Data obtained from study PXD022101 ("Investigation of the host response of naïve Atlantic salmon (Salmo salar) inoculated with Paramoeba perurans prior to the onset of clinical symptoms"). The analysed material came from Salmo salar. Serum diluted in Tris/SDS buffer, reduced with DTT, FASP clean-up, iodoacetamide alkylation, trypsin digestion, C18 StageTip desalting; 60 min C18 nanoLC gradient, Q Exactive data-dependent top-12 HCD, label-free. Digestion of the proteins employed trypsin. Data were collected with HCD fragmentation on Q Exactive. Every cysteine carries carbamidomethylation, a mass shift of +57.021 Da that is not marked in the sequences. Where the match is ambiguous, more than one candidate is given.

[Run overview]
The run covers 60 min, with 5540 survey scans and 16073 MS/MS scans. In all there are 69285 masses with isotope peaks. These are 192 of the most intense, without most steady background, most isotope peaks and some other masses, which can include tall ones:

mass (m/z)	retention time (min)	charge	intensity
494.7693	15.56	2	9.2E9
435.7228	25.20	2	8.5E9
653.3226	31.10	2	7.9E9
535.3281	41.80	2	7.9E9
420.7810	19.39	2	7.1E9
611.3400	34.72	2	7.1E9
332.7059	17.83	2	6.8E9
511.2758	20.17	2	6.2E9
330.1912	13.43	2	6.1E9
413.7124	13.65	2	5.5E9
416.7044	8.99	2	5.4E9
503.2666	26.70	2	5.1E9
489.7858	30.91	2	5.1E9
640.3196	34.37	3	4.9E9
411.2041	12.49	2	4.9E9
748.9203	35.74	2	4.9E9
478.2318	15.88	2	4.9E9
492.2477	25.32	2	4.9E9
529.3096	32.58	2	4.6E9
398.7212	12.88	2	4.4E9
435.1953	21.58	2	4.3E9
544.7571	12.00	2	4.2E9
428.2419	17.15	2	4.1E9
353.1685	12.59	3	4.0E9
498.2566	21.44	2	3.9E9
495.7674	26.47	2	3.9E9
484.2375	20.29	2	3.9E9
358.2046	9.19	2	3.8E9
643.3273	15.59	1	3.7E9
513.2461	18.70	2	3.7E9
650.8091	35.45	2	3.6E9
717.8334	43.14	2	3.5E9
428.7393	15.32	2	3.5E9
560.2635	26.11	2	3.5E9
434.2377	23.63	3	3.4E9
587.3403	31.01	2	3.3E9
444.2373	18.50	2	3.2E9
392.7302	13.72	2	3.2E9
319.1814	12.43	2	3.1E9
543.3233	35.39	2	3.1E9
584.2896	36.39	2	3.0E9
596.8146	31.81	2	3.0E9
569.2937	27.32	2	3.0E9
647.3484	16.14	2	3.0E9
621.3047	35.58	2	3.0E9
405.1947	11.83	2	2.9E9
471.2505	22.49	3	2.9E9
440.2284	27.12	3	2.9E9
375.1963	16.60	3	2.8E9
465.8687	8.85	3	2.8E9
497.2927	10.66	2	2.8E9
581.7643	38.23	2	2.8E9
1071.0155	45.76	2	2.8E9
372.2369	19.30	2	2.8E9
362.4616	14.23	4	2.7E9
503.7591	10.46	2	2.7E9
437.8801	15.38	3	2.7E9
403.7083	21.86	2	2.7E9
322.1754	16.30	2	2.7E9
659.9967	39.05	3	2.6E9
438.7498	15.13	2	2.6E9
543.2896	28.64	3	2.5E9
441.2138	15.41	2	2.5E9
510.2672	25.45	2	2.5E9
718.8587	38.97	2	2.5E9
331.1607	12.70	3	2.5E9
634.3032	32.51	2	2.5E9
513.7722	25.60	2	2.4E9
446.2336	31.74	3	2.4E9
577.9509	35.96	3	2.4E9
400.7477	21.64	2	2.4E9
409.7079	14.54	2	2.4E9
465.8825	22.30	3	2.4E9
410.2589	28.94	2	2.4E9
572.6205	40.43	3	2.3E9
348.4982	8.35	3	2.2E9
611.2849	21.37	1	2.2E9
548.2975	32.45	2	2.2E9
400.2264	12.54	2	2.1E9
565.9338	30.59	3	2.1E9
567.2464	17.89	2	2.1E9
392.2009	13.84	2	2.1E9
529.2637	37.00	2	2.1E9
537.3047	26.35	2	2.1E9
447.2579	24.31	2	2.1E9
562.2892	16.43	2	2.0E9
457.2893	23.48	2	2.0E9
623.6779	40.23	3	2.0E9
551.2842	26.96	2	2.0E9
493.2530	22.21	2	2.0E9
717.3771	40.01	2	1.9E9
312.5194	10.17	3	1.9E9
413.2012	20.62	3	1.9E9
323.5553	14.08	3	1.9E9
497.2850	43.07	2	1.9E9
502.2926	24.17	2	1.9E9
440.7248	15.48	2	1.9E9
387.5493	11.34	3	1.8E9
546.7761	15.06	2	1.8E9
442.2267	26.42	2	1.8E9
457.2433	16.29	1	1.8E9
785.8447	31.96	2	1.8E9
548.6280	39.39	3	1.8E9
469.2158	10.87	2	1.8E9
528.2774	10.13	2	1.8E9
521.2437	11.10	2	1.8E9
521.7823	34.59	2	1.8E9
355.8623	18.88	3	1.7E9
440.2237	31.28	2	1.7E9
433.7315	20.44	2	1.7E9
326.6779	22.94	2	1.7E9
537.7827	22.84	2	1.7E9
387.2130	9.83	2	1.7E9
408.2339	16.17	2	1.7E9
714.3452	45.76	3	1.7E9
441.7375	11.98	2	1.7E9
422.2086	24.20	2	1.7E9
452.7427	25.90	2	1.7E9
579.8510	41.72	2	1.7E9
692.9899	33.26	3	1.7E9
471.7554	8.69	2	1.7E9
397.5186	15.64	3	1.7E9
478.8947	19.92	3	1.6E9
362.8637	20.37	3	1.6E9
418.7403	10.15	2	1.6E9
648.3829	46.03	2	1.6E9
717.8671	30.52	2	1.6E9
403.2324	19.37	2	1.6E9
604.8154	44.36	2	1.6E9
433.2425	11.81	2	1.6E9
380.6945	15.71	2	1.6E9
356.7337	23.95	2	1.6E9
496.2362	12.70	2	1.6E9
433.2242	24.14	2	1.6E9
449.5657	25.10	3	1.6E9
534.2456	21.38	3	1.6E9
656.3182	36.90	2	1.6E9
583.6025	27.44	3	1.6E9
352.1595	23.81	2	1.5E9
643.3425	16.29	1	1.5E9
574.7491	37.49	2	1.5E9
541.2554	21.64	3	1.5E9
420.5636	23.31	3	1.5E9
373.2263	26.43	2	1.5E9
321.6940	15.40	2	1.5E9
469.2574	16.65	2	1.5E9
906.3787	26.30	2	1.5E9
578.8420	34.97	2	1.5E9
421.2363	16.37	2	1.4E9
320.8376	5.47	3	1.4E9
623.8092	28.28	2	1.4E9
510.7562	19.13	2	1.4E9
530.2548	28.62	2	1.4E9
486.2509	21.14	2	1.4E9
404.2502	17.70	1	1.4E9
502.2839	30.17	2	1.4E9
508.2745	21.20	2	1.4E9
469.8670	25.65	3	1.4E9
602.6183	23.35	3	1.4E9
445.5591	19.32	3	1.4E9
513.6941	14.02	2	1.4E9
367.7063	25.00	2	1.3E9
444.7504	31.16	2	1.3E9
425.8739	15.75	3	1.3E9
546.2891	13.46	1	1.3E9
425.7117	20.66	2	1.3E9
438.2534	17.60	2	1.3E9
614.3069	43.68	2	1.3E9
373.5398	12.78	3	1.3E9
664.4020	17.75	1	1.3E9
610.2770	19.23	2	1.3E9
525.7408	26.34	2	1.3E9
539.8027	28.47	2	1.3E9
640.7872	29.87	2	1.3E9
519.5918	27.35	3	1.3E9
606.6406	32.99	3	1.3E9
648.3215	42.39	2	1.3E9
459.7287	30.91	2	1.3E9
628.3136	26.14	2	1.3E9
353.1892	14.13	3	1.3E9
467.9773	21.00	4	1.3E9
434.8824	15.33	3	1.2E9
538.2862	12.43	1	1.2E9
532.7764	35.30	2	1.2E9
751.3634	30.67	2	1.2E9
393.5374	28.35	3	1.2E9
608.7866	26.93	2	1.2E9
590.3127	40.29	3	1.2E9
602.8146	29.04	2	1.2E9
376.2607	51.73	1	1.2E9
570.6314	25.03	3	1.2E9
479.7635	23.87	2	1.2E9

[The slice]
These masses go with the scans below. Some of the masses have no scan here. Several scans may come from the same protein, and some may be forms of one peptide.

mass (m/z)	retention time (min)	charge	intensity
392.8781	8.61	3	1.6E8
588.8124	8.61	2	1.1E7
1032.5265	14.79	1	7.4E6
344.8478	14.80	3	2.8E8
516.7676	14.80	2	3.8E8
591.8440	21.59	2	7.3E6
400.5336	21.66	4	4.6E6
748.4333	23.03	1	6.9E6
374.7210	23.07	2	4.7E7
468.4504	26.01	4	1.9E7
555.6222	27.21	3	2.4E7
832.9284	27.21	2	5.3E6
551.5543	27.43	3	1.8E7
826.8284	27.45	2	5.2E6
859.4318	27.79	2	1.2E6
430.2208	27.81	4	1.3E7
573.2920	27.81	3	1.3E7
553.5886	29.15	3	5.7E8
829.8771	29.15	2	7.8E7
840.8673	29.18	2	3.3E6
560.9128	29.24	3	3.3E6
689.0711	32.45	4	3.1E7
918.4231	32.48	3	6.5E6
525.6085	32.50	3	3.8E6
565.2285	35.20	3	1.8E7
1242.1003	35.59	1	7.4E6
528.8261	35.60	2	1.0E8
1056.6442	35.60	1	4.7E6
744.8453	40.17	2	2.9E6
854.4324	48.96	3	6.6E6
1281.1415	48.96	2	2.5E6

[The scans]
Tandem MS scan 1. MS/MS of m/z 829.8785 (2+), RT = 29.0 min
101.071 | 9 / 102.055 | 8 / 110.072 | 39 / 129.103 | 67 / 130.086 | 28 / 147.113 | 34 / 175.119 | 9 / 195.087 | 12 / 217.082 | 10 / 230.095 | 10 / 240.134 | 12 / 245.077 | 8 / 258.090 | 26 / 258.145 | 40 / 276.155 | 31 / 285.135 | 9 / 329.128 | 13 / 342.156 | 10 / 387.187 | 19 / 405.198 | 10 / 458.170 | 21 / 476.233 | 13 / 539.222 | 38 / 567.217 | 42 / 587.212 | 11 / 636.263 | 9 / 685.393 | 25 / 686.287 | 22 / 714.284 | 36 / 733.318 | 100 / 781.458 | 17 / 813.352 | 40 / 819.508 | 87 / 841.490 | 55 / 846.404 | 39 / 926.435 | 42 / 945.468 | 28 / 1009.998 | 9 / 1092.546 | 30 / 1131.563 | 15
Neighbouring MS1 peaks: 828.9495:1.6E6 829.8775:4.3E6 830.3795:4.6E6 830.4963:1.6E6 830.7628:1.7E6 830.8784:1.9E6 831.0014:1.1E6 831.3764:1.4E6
Match: DEQGHFVLPCAEEK [0.99]
Peak assignments:
* 101.071 = imm. Q
* 102.055 = imm. E
* 110.072 = imm. H
* 129.103 = y1-H2O
* 130.086 = y1-NH3
* 147.113 = y1
* 195.087 = int. GH
* 217.082 = a2
* 230.095 = int. PC-CO
* 245.077 = b2
* 258.090 = int. PC
* 258.145 = y2-H2O
* 276.155 = y2
* 285.135 = int. HF
* 329.128 = int. PCA
* 342.156 = int. GHF
* 387.187 = y3-H2O
* 405.198 = y3
* 458.170 = int. PCAE
* 476.233 = y4
* 539.222 = a5
* 567.217 = b5
* 587.212 = int. PCAEE
* 636.263 = y5
* 686.287 = a6
* 714.284 = b6
* 733.318 = y6
* 813.352 = b7
* 846.404 = y7
* 926.435 = b8
* 945.468 = y8
* 1092.546 = y9

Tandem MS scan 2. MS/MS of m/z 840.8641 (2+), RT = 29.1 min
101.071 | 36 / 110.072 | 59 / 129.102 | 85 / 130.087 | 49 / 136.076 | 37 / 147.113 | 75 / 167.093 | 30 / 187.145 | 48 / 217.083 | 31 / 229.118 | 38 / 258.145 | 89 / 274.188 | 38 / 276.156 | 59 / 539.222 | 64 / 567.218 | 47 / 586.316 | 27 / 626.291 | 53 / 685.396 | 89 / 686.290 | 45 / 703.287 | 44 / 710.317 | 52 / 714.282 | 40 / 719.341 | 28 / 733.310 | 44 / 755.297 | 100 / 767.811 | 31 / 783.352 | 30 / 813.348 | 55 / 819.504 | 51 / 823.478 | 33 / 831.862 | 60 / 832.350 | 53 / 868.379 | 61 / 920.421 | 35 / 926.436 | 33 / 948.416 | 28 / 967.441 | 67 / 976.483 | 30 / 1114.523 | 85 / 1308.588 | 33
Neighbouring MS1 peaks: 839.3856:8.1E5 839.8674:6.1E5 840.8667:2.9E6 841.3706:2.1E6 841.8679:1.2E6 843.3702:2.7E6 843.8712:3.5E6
Relative to scan 1, the neutral mass is about 21.97 Da heavier. Recurring here: that scan's b5, b6, b7, b8, y1 and y2. Moved by the same mass: scan 1's y6 to 755.297, y7 to 868.379, y8 to 967.441, y9 to 1114.523.
Match: DEQGHFVLPCAEEK, carrying a sodium ion in place of a proton (+21.982 Da) at an undetermined site [0.90]
Peak assignments:
* 101.071 = imm. Q
* 110.072 = imm. H
* 129.102 = y1-H2O
* 130.087 = y1-NH3
* 147.113 = y1
* 217.083 = a2
* 258.145 = y2-H2O
* 276.156 = y2
* 539.222 = a5
* 567.218 = b5
* 626.291 = y10++
* 686.290 = a6
* 703.287 = b12++
* 710.317 = y12-NH3++
* 714.282 = b6
* 755.297 = y6
* 767.811 = b13++
* 783.352 = y13++
* 813.348 = b7
* 831.862 = precursor-H2O++
* 832.350 = precursor-NH3++
* 868.379 = y7
* 926.436 = b8
* 967.441 = y8
* 1114.523 = y9
* 1308.588 = y11

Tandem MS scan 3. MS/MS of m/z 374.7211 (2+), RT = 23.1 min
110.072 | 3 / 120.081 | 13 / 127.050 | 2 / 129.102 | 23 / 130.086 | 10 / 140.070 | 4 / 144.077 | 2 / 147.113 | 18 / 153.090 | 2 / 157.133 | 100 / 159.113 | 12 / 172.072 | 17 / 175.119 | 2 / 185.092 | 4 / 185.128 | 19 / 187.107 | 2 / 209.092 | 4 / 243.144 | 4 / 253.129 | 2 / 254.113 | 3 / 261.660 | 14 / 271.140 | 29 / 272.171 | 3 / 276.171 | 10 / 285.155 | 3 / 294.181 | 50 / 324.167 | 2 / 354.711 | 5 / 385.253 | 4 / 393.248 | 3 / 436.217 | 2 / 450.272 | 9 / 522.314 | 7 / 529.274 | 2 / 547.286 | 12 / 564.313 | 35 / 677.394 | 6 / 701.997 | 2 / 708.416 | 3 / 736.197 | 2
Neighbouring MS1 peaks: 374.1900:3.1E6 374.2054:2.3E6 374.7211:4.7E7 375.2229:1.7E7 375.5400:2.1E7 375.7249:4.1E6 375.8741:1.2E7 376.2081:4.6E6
Match: ALNGVFK [0.99]
Peak assignments:
* 120.081 = imm. F
* 129.102 = y1-H2O
* 130.086 = y1-NH3
* 144.077 = int. NG-CO
* 147.113 = y1
* 157.133 = a2
* 172.072 = int. NG
* 185.128 = b2
* 271.140 = int. NGV
* 276.171 = y2-H2O
* 285.155 = int. LNG
* 294.181 = y2
* 393.248 = y3
* 450.272 = y4
* 547.286 = y5-NH3
* 564.313 = y5
* 677.394 = y6

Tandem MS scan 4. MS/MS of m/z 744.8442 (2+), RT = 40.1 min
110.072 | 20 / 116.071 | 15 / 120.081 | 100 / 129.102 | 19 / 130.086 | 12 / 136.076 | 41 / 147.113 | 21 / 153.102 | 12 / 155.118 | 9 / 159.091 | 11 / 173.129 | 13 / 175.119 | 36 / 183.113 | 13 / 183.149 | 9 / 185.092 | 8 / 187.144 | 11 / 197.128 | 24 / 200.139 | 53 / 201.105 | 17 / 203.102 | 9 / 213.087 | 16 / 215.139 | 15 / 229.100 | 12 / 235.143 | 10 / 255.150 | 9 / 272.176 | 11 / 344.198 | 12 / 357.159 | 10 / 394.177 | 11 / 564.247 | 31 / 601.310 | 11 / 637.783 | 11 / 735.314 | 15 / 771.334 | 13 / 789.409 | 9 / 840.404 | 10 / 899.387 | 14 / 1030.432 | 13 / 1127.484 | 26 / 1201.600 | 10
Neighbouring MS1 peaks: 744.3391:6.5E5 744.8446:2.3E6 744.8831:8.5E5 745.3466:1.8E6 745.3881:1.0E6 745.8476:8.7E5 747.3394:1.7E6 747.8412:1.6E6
Match: LTFPMQETFCSK [0.99]
Peak assignments:
* 120.081 = imm. F
* 129.102 = y1-H2O
* 130.086 = y1-NH3
* 147.113 = y1
* 187.144 = a2
* 197.128 = b2-H2O
* 201.105 = int. PM-CO
* 215.139 = b2
* 229.100 = int. PM
* 344.198 = b3-H2O
* 357.159 = int. PMQ
* 394.177 = y3
* 564.247 = y9++
* 637.783 = y10++
* 771.334 = y6
* 899.387 = y7
* 1030.432 = y8
* 1127.484 = y9

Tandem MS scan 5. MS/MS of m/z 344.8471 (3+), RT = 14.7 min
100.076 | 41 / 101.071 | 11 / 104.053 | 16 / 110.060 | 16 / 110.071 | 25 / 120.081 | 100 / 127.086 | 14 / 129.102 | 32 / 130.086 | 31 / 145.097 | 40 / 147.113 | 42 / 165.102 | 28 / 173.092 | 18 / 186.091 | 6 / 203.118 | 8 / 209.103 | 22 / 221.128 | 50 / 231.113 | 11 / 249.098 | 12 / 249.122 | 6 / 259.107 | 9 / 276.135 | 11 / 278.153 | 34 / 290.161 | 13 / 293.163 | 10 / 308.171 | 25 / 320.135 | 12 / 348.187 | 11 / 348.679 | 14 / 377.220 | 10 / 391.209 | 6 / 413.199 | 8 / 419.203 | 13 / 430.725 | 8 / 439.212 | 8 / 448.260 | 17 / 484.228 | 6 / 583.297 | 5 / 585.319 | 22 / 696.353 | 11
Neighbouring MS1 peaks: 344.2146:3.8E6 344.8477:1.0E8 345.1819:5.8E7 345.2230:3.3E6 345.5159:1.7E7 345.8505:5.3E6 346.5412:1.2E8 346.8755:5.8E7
Match: ATFQHAVMK [0.99]
Peak assignments:
* 101.071 = imm. Q
* 104.053 = imm. M
* 110.071 = imm. H
* 120.081 = imm. F
* 129.102 = y1-H2O
* 130.086 = y1-NH3
* 145.097 = a2
* 147.113 = y1
* 173.092 = b2
* 209.103 = int. HA
* 221.128 = int. TF-CO
* 231.113 = int. TF-H2O
* 249.122 = int. TF
* 276.135 = int. FQ
* 278.153 = y2
* 293.163 = y5++
* 308.171 = int. HAV
* 348.679 = y6-NH3++
* 377.220 = y3
* 430.725 = y7++
* 439.212 = int. HAVM
* 448.260 = y4
* 484.228 = int. FQHA
* 585.319 = y5
* 696.353 = y6-NH3

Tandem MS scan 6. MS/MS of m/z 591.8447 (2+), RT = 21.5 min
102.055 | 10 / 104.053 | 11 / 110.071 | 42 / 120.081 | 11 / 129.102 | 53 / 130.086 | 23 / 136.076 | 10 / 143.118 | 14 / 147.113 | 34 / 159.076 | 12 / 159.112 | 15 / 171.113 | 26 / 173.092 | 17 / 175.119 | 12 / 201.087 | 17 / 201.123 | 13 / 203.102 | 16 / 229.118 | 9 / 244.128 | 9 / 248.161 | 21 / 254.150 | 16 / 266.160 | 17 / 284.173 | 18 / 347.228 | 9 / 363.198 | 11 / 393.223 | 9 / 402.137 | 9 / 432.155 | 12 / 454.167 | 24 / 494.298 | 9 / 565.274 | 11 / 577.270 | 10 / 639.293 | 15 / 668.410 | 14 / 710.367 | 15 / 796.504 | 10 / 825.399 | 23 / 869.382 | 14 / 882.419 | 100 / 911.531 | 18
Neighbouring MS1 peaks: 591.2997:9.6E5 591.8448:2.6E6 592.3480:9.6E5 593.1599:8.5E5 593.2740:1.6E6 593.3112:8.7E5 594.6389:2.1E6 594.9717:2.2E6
Match: GTIDKLTGLHK [0.99]
Peak assignments:
* 110.071 = imm. H
* 129.102 = y1-H2O
* 130.086 = y1-NH3
* 147.113 = y1
* 159.076 = b2
* 254.150 = b3-H2O
* 266.160 = y2-H2O
* 284.173 = y2
* 668.410 = y6
* 796.504 = y7
* 911.531 = y8

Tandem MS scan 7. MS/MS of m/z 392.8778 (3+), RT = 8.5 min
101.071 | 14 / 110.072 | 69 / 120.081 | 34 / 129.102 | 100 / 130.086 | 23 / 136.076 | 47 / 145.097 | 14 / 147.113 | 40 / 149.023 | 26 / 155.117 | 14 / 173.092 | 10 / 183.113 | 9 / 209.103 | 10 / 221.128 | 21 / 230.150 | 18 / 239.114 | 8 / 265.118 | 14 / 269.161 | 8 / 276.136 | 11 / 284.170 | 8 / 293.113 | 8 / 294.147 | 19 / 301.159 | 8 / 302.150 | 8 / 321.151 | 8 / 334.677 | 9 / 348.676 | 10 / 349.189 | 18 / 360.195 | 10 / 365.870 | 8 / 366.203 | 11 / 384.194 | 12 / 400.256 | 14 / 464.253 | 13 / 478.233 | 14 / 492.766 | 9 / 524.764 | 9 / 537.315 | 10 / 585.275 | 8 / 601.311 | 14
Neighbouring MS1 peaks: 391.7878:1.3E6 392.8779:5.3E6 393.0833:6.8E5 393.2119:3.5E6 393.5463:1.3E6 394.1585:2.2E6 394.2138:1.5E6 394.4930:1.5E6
Match: KATFQHAVM[+15.9949]K [0.99]
Peak assignments:
* 101.071 = imm. Q
* 110.072 = imm. H
* 120.081 = imm. F
* 129.102 = y1-H2O
* 130.086 = y1-NH3
* 147.113 = y1
* 183.113 = b2-NH3
* 230.150 = y2-CH4SO
* 269.161 = y5-CH4SO++
* 276.136 = y2-H2O
* 294.147 = y2
* 301.159 = y5++
* 348.676 = b6-NH3++
* 384.194 = b7-NH3++
* 400.256 = y4-CH4SO
* 464.253 = y4
* 492.766 = y9-CH4SO++
* 524.764 = y9++
* 537.315 = y5-CH4SO
* 601.311 = y5

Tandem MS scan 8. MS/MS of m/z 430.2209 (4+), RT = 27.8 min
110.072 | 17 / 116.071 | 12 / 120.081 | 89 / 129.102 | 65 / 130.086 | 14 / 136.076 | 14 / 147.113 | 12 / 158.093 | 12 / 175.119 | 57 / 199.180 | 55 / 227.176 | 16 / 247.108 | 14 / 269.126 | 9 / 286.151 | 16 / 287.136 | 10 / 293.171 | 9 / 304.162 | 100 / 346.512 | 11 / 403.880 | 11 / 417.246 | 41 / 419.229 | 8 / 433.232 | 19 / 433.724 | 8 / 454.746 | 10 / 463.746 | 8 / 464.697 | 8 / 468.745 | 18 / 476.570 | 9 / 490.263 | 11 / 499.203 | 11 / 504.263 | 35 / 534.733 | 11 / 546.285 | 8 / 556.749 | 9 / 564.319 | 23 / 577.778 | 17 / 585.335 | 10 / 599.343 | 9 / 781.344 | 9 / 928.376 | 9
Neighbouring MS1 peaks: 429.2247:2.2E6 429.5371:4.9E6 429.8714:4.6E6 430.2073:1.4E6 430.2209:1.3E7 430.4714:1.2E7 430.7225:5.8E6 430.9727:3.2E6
Match: LLKEDEHAAM[+15.9949]FLER [0.99]
Peak assignments:
* 110.072 = imm. H
* 120.081 = imm. F
* 158.093 = y1-NH3
* 175.119 = y1
* 199.180 = a2
* 227.176 = b2
* 286.151 = y2-H2O
* 287.136 = y2-NH3
* 304.162 = y2
* 417.246 = y3
* 468.745 = b8++
* 504.263 = b9++
* 564.319 = y4
* 577.778 = b10++
* 599.343 = b5

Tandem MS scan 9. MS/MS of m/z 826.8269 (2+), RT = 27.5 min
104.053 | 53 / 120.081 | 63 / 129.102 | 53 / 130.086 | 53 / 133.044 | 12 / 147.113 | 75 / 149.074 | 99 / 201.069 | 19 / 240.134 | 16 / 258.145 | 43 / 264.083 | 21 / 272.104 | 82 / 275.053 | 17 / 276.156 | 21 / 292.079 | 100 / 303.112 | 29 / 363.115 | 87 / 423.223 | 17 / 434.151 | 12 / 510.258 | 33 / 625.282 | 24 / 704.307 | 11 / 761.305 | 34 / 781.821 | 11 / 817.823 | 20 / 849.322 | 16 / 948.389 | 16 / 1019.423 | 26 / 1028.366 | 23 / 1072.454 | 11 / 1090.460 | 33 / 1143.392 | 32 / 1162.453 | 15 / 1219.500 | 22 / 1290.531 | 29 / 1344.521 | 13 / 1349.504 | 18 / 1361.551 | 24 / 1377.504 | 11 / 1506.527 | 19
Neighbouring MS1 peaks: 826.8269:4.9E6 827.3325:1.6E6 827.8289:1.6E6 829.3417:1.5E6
Match: MCAAEAAVSDDSFEK + a sodium ion in place of a proton (+21.982 Da) (site open) [0.90]
Peak assignments:
* 104.053 = imm. M
* 120.081 = imm. F
* 129.102 = y1-H2O
* 130.086 = y1-NH3
* 133.044 = imm. C(cam)
* 147.113 = y1
* 258.145 = y2-H2O
* 264.083 = a2
* 276.156 = y2
* 292.079 = b2
* 303.112 = int. CAA
* 363.115 = b3
* 423.223 = y3
* 434.151 = b4
* 510.258 = y4
* 625.282 = y5
* 761.305 = y14++
* 817.823 = precursor-H2O++
* 849.322 = y7
* 948.389 = y8
* 1019.423 = y9
* 1028.366 = b10
* 1072.454 = y10-H2O
* 1090.460 = y10
* 1143.392 = b11
* 1219.500 = y11
* 1290.531 = y12
* 1349.504 = a13
* 1377.504 = b13
* 1506.527 = b14

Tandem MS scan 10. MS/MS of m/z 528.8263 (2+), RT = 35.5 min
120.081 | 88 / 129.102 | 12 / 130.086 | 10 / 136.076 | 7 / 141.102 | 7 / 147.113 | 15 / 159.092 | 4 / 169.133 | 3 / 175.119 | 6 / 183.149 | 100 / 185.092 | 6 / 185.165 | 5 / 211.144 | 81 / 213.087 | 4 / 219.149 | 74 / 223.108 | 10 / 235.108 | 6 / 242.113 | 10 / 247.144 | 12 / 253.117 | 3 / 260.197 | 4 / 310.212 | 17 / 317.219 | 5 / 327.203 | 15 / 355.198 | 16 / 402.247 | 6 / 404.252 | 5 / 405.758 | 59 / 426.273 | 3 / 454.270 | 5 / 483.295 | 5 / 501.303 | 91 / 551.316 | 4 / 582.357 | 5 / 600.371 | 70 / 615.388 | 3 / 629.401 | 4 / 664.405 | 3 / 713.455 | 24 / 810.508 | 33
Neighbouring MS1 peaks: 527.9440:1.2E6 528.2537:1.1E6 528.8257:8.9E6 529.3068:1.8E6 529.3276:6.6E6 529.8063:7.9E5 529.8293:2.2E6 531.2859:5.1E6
Match: FVPIVPSGIK [0.99]
Peak assignments:
* 120.081 = imm. F
* 129.102 = y1-H2O
* 130.086 = y1-NH3
* 147.113 = y1
* 183.149 = int. PI-CO
* 185.092 = int. PS
* 211.144 = int. PI
* 219.149 = a2
* 242.113 = int. PSG
* 247.144 = b2
* 260.197 = y2
* 310.212 = int. VPI
* 317.219 = y3
* 355.198 = int. PSGI
* 404.252 = y4
* 405.758 = y8++
* 483.295 = y5-H2O
* 501.303 = y5
* 551.316 = int. PIVPSG
* 582.357 = y6-H2O
* 600.371 = y6
* 713.455 = y7
* 810.508 = y8

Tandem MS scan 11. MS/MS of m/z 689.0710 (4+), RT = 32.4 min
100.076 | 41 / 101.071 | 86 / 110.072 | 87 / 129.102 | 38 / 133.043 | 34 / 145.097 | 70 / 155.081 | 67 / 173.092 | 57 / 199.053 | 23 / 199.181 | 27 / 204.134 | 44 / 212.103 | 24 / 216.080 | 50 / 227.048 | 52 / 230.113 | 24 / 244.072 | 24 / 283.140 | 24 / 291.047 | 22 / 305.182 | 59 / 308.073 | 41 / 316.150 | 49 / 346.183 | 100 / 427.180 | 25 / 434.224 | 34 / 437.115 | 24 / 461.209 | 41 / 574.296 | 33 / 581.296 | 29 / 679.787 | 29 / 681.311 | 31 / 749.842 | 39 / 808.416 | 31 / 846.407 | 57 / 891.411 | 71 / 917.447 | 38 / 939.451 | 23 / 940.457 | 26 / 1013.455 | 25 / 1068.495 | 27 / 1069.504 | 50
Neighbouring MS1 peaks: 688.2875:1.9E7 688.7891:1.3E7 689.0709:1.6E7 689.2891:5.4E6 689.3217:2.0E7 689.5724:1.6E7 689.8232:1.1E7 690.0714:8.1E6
Match: ATQSDLIENPWHGYSHASNAIDGNR [0.90]
Peak assignments:
* 101.071 = imm. Q
* 110.072 = imm. H
* 145.097 = a2
* 155.081 = b2-H2O
* 173.092 = b2
* 212.103 = int. NP
* 230.113 = int. TQ
* 283.140 = b3-H2O
* 316.150 = int. SDL
* 346.183 = y3
* 461.209 = y4
* 574.296 = y5
* 681.311 = y13++
* 749.842 = y14++
* 846.407 = y8
* 891.411 = y16++
* 917.447 = y9
* 1069.504 = b10
Further peaks fit a co-eluting peptide: CM[+15.9949]EMNLFETGK/2 at m/z 688.29, with y2 204.134, y3 305.182, b2 308.073, y4 434.224, b3 437.115, y5 581.296, y7 808.416

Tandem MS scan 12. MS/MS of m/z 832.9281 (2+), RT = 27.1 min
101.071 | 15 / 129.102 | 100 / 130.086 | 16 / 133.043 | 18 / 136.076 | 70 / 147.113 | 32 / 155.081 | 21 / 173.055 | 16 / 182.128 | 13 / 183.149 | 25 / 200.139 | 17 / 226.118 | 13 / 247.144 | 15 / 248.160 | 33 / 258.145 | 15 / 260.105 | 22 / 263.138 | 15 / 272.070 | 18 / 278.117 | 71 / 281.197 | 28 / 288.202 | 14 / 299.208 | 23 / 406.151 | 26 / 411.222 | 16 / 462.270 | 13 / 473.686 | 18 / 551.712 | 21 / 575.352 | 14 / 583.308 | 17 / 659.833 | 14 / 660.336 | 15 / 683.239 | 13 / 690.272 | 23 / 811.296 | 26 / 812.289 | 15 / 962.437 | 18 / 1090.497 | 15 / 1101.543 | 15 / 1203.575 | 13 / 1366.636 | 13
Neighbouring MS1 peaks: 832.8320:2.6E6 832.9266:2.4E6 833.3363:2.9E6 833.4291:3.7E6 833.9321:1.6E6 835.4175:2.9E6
Match: KAVYLQYTDATYTK [0.99]
Peak assignments:
* 101.071 = imm. Q
* 129.102 = y1-H2O
* 130.086 = y1-NH3
* 136.076 = imm. Y
* 147.113 = y1
* 182.128 = b2-H2O
* 200.139 = b2
* 248.160 = y2
* 281.197 = b3-H2O
* 299.208 = b3
* 411.222 = y3
* 462.270 = b4
* 575.352 = b5
* 583.308 = y5
* 962.437 = y8
* 1090.497 = y9
* 1203.575 = y10
* 1366.636 = y11

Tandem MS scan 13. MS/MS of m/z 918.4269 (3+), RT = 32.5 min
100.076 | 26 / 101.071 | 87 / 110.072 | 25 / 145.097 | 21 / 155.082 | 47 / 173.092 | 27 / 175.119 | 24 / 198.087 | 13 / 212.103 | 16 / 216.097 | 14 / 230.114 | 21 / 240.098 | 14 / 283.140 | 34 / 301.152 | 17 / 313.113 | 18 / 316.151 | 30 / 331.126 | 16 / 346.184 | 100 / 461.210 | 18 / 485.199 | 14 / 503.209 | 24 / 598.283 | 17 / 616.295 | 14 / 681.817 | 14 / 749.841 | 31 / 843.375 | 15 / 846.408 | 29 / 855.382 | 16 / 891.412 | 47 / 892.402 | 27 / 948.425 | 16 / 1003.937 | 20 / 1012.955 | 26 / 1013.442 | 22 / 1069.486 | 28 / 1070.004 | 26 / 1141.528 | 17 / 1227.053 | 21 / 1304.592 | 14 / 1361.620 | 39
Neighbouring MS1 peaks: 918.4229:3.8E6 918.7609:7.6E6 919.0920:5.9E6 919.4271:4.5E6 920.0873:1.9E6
Same neutral mass as scan 11, in a different charge state and at about the same time. The peaks in common include scan 11's b2, y3, y4, y8, y14++ and y16++.
Match: ATQSDLIENPWHGYSHASNAIDGNR [0.99]
Peak assignments:
* 101.071 = imm. Q
* 110.072 = imm. H
* 145.097 = a2
* 155.082 = b2-H2O
* 173.092 = b2
* 175.119 = y1
* 198.087 = int. QS-H2O
* 212.103 = int. NP
* 216.097 = int. QS
* 230.114 = int. TQ
* 283.140 = b3-H2O
* 301.152 = b3
* 313.113 = int. QSD-H2O
* 316.151 = int. SDL
* 331.126 = int. QSD
* 346.184 = y3
* 461.210 = y4
* 485.199 = b5-H2O
* 503.209 = b5
* 598.283 = b6-H2O
* 616.295 = b6
* 749.841 = y14++
* 846.408 = y8
* 891.412 = y16++
* 948.425 = y17++
* 1003.937 = y18-H2O++
* 1012.955 = y18++
* 1069.486 = y19++
* 1141.528 = y11
* 1227.053 = y22++
* 1304.592 = y12
* 1361.620 = y13

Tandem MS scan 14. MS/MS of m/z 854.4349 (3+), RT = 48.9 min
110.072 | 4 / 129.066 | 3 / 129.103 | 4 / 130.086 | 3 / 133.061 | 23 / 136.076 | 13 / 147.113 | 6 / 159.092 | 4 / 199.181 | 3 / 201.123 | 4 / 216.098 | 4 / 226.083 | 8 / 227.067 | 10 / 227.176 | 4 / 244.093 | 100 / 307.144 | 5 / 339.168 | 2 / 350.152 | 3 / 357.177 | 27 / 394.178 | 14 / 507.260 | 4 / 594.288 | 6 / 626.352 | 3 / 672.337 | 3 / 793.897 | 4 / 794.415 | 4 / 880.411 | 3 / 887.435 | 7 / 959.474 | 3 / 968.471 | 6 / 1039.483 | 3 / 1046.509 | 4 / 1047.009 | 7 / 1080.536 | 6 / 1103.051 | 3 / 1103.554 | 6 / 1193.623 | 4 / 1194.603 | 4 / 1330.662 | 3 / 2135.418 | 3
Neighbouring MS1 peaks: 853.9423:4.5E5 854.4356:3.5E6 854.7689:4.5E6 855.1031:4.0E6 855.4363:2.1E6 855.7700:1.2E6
Match: DQILGVYWAGQHLSLNTASISCK [0.99]
Peak assignments:
* 110.072 = imm. H
* 129.066 = int. AG
* 129.103 = y1-H2O
* 130.086 = y1-NH3
* 136.076 = imm. Y
* 147.113 = y1
* 159.092 = imm. W
* 199.181 = int. IL-CO
* 201.123 = int. LS
* 216.098 = a2
* 226.083 = b2-H2O
* 227.067 = b2-NH3
* 227.176 = int. IL
* 244.093 = b2
* 307.144 = y2
* 339.168 = b3-H2O
* 350.152 = int. YW
* 357.177 = b3
* 394.178 = y3
* 507.260 = y4
* 594.288 = y5
* 626.352 = b6
* 793.897 = y15++
* 880.411 = y8
* 959.474 = y17-H2O++
* 968.471 = y17++
* 1046.509 = y19++
* 1047.009 = y19++ M+1
* 1080.536 = y10
* 1103.051 = y20++
* 1103.554 = b10
* 1193.623 = y11
* 1330.662 = y12

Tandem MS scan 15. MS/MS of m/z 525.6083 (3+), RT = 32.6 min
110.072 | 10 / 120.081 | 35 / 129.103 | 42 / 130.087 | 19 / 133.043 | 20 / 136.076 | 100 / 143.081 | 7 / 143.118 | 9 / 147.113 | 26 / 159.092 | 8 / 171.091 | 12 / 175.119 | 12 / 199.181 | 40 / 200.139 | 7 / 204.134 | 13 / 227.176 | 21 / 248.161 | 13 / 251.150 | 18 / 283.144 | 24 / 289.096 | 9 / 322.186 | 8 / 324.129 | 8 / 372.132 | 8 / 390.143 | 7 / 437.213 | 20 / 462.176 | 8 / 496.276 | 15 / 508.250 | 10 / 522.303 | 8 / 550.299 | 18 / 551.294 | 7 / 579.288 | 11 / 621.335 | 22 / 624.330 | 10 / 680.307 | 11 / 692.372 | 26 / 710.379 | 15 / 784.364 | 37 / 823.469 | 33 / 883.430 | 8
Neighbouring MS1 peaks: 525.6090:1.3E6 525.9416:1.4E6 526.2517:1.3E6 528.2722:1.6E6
Match: IHADIAAVCQTFTK [0.90]
Peak assignments:
* 110.072 = imm. H
* 120.081 = imm. F
* 129.103 = y1-H2O
* 130.087 = y1-NH3
* 133.043 = imm. C(cam)
* 147.113 = y1
* 248.161 = y2
* 251.150 = b2
* 322.186 = b3
* 324.129 = int. HAD
* 372.132 = int. CQT-H2O
* 390.143 = int. CQT
* 437.213 = b4
* 496.276 = y4
* 522.303 = a5
* 550.299 = b5
* 621.335 = b6
* 624.330 = y5
* 692.372 = b7
* 784.364 = y6
* 883.430 = y7

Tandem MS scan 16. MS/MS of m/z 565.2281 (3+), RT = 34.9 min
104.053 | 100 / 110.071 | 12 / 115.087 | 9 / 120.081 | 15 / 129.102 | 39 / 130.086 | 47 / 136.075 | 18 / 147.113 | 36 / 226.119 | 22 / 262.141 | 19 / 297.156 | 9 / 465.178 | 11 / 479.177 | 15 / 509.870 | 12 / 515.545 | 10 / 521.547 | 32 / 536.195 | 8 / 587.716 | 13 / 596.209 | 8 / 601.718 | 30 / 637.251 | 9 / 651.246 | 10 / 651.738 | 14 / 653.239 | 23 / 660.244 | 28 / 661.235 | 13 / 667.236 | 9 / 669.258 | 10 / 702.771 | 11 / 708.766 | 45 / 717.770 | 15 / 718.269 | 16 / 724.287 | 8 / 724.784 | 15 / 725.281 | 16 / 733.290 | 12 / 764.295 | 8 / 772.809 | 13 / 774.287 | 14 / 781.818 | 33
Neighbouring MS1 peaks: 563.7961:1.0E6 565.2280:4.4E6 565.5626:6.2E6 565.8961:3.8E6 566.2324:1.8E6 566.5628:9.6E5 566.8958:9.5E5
Match: MPQASFQEMGGMVDK and a calcium ion in place of two protons (+37.947 Da), position not fixed by the fragments [0.40]
Peak assignments:
* 104.053 = imm. M
* 120.081 = imm. F
* 129.102 = y1-H2O
* 130.086 = y1-NH3
* 147.113 = y1
* 226.119 = int. PQ
* 262.141 = y2
* 297.156 = int. PQA
* 521.547 = y14+++
* 669.258 = y12++
* 724.287 = y13-H2O++
* 724.784 = y13-NH3++
* 725.281 = y13-NH3++ M+1
* 733.290 = y13++
* 772.809 = y14-H2O++
* 781.818 = y14++

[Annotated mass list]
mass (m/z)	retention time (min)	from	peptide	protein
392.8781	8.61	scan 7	KATFQHAVM[+15.9949]K	alb1
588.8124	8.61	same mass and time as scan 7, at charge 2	KATFQHAVM[+15.9949]K	alb1
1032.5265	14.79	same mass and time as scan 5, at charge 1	ATFQHAVMK	alb1
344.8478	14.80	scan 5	ATFQHAVMK	alb1
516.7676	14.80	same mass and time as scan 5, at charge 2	ATFQHAVMK	alb1
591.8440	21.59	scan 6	GTIDKLTGLHK	lum
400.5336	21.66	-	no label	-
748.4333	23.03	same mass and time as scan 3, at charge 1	ALNGVFK	lum
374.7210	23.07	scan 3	ALNGVFK	lum
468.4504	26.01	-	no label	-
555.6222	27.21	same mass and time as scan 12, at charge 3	KAVYLQYTDATYTK	ferroxidase (A0A1S3KL83)
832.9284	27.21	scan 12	KAVYLQYTDATYTK	ferroxidase (A0A1S3KL83)
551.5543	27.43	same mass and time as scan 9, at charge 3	MCAAEAAVSDDSFEK plus a sodium ion in place of a proton (+21.982 Da), site not determined	alb1
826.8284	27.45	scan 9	MCAAEAAVSDDSFEK plus a sodium ion in place of a proton (+21.982 Da), site not determined	alb1
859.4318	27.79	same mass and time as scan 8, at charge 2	LLKEDEHAAM[+15.9949]FLER	ferroxidase (A0A1S3KL83)
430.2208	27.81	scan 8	LLKEDEHAAM[+15.9949]FLER	ferroxidase (A0A1S3KL83)
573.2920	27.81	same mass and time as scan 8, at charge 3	LLKEDEHAAM[+15.9949]FLER	ferroxidase (A0A1S3KL83)
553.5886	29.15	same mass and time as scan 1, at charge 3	DEQGHFVLPCAEEK	alb1
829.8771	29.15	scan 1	DEQGHFVLPCAEEK	alb1
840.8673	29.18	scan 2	DEQGHFVLPCAEEK plus a sodium ion in place of a proton (+21.982 Da), site not determined	alb1
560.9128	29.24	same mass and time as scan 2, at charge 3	DEQGHFVLPCAEEK + a sodium ion in place of a proton (+21.982 Da) (site open)	alb1
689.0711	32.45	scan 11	ATQSDLIENPWHGYSHASNAIDGNR	Uncharacterized protein isoform X1 (A0ABM3DIW4)
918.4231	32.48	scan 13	ATQSDLIENPWHGYSHASNAIDGNR	Uncharacterized protein isoform X1 (A0ABM3DIW4)
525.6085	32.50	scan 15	IHADIAAVCQTFTK	alb1
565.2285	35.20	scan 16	MPQASFQEMGGMVDK and a calcium ion in place of two protons (+37.947 Da), position not fixed by the fragments (only a guess)	alb1, if the peptide is right
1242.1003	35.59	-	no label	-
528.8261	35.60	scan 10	FVPIVPSGIK	lum
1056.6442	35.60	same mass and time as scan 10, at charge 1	FVPIVPSGIK	lum
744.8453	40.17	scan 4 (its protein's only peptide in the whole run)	LTFPMQETFCSK	Cathelicidin isoform X1 (A0A1S3R2M8) (rests on one peptide)
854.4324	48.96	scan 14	DQILGVYWAGQHLSLNTASISCK	Protein LEG1 homolog (A0A1S3M9N9)
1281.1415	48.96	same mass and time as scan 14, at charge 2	DQILGVYWAGQHLSLNTASISCK	Protein LEG1 homolog (A0A1S3M9N9)

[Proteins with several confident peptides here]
- Scans 1, 2, 5, 7, 9 and 15: 5 peptides of Albumin 1 (alb1, P21848). These scans cover residues 200-209, 328-341, 413-427 and 462-475 of its 608 residues. Scan 16 may belong here too.
- Scans 3, 6 and 10: 3 peptides of Lumican (lum, A0A1S3N0Y4). These scans cover residues 79-88, 130-140 and 197-203 of its 360 residues.
- Scans 8 and 12: 2 peptides of ferroxidase (cp, A0A1S3KL83). These scans cover residues 48-61 and 72-85 of its 1122 residues.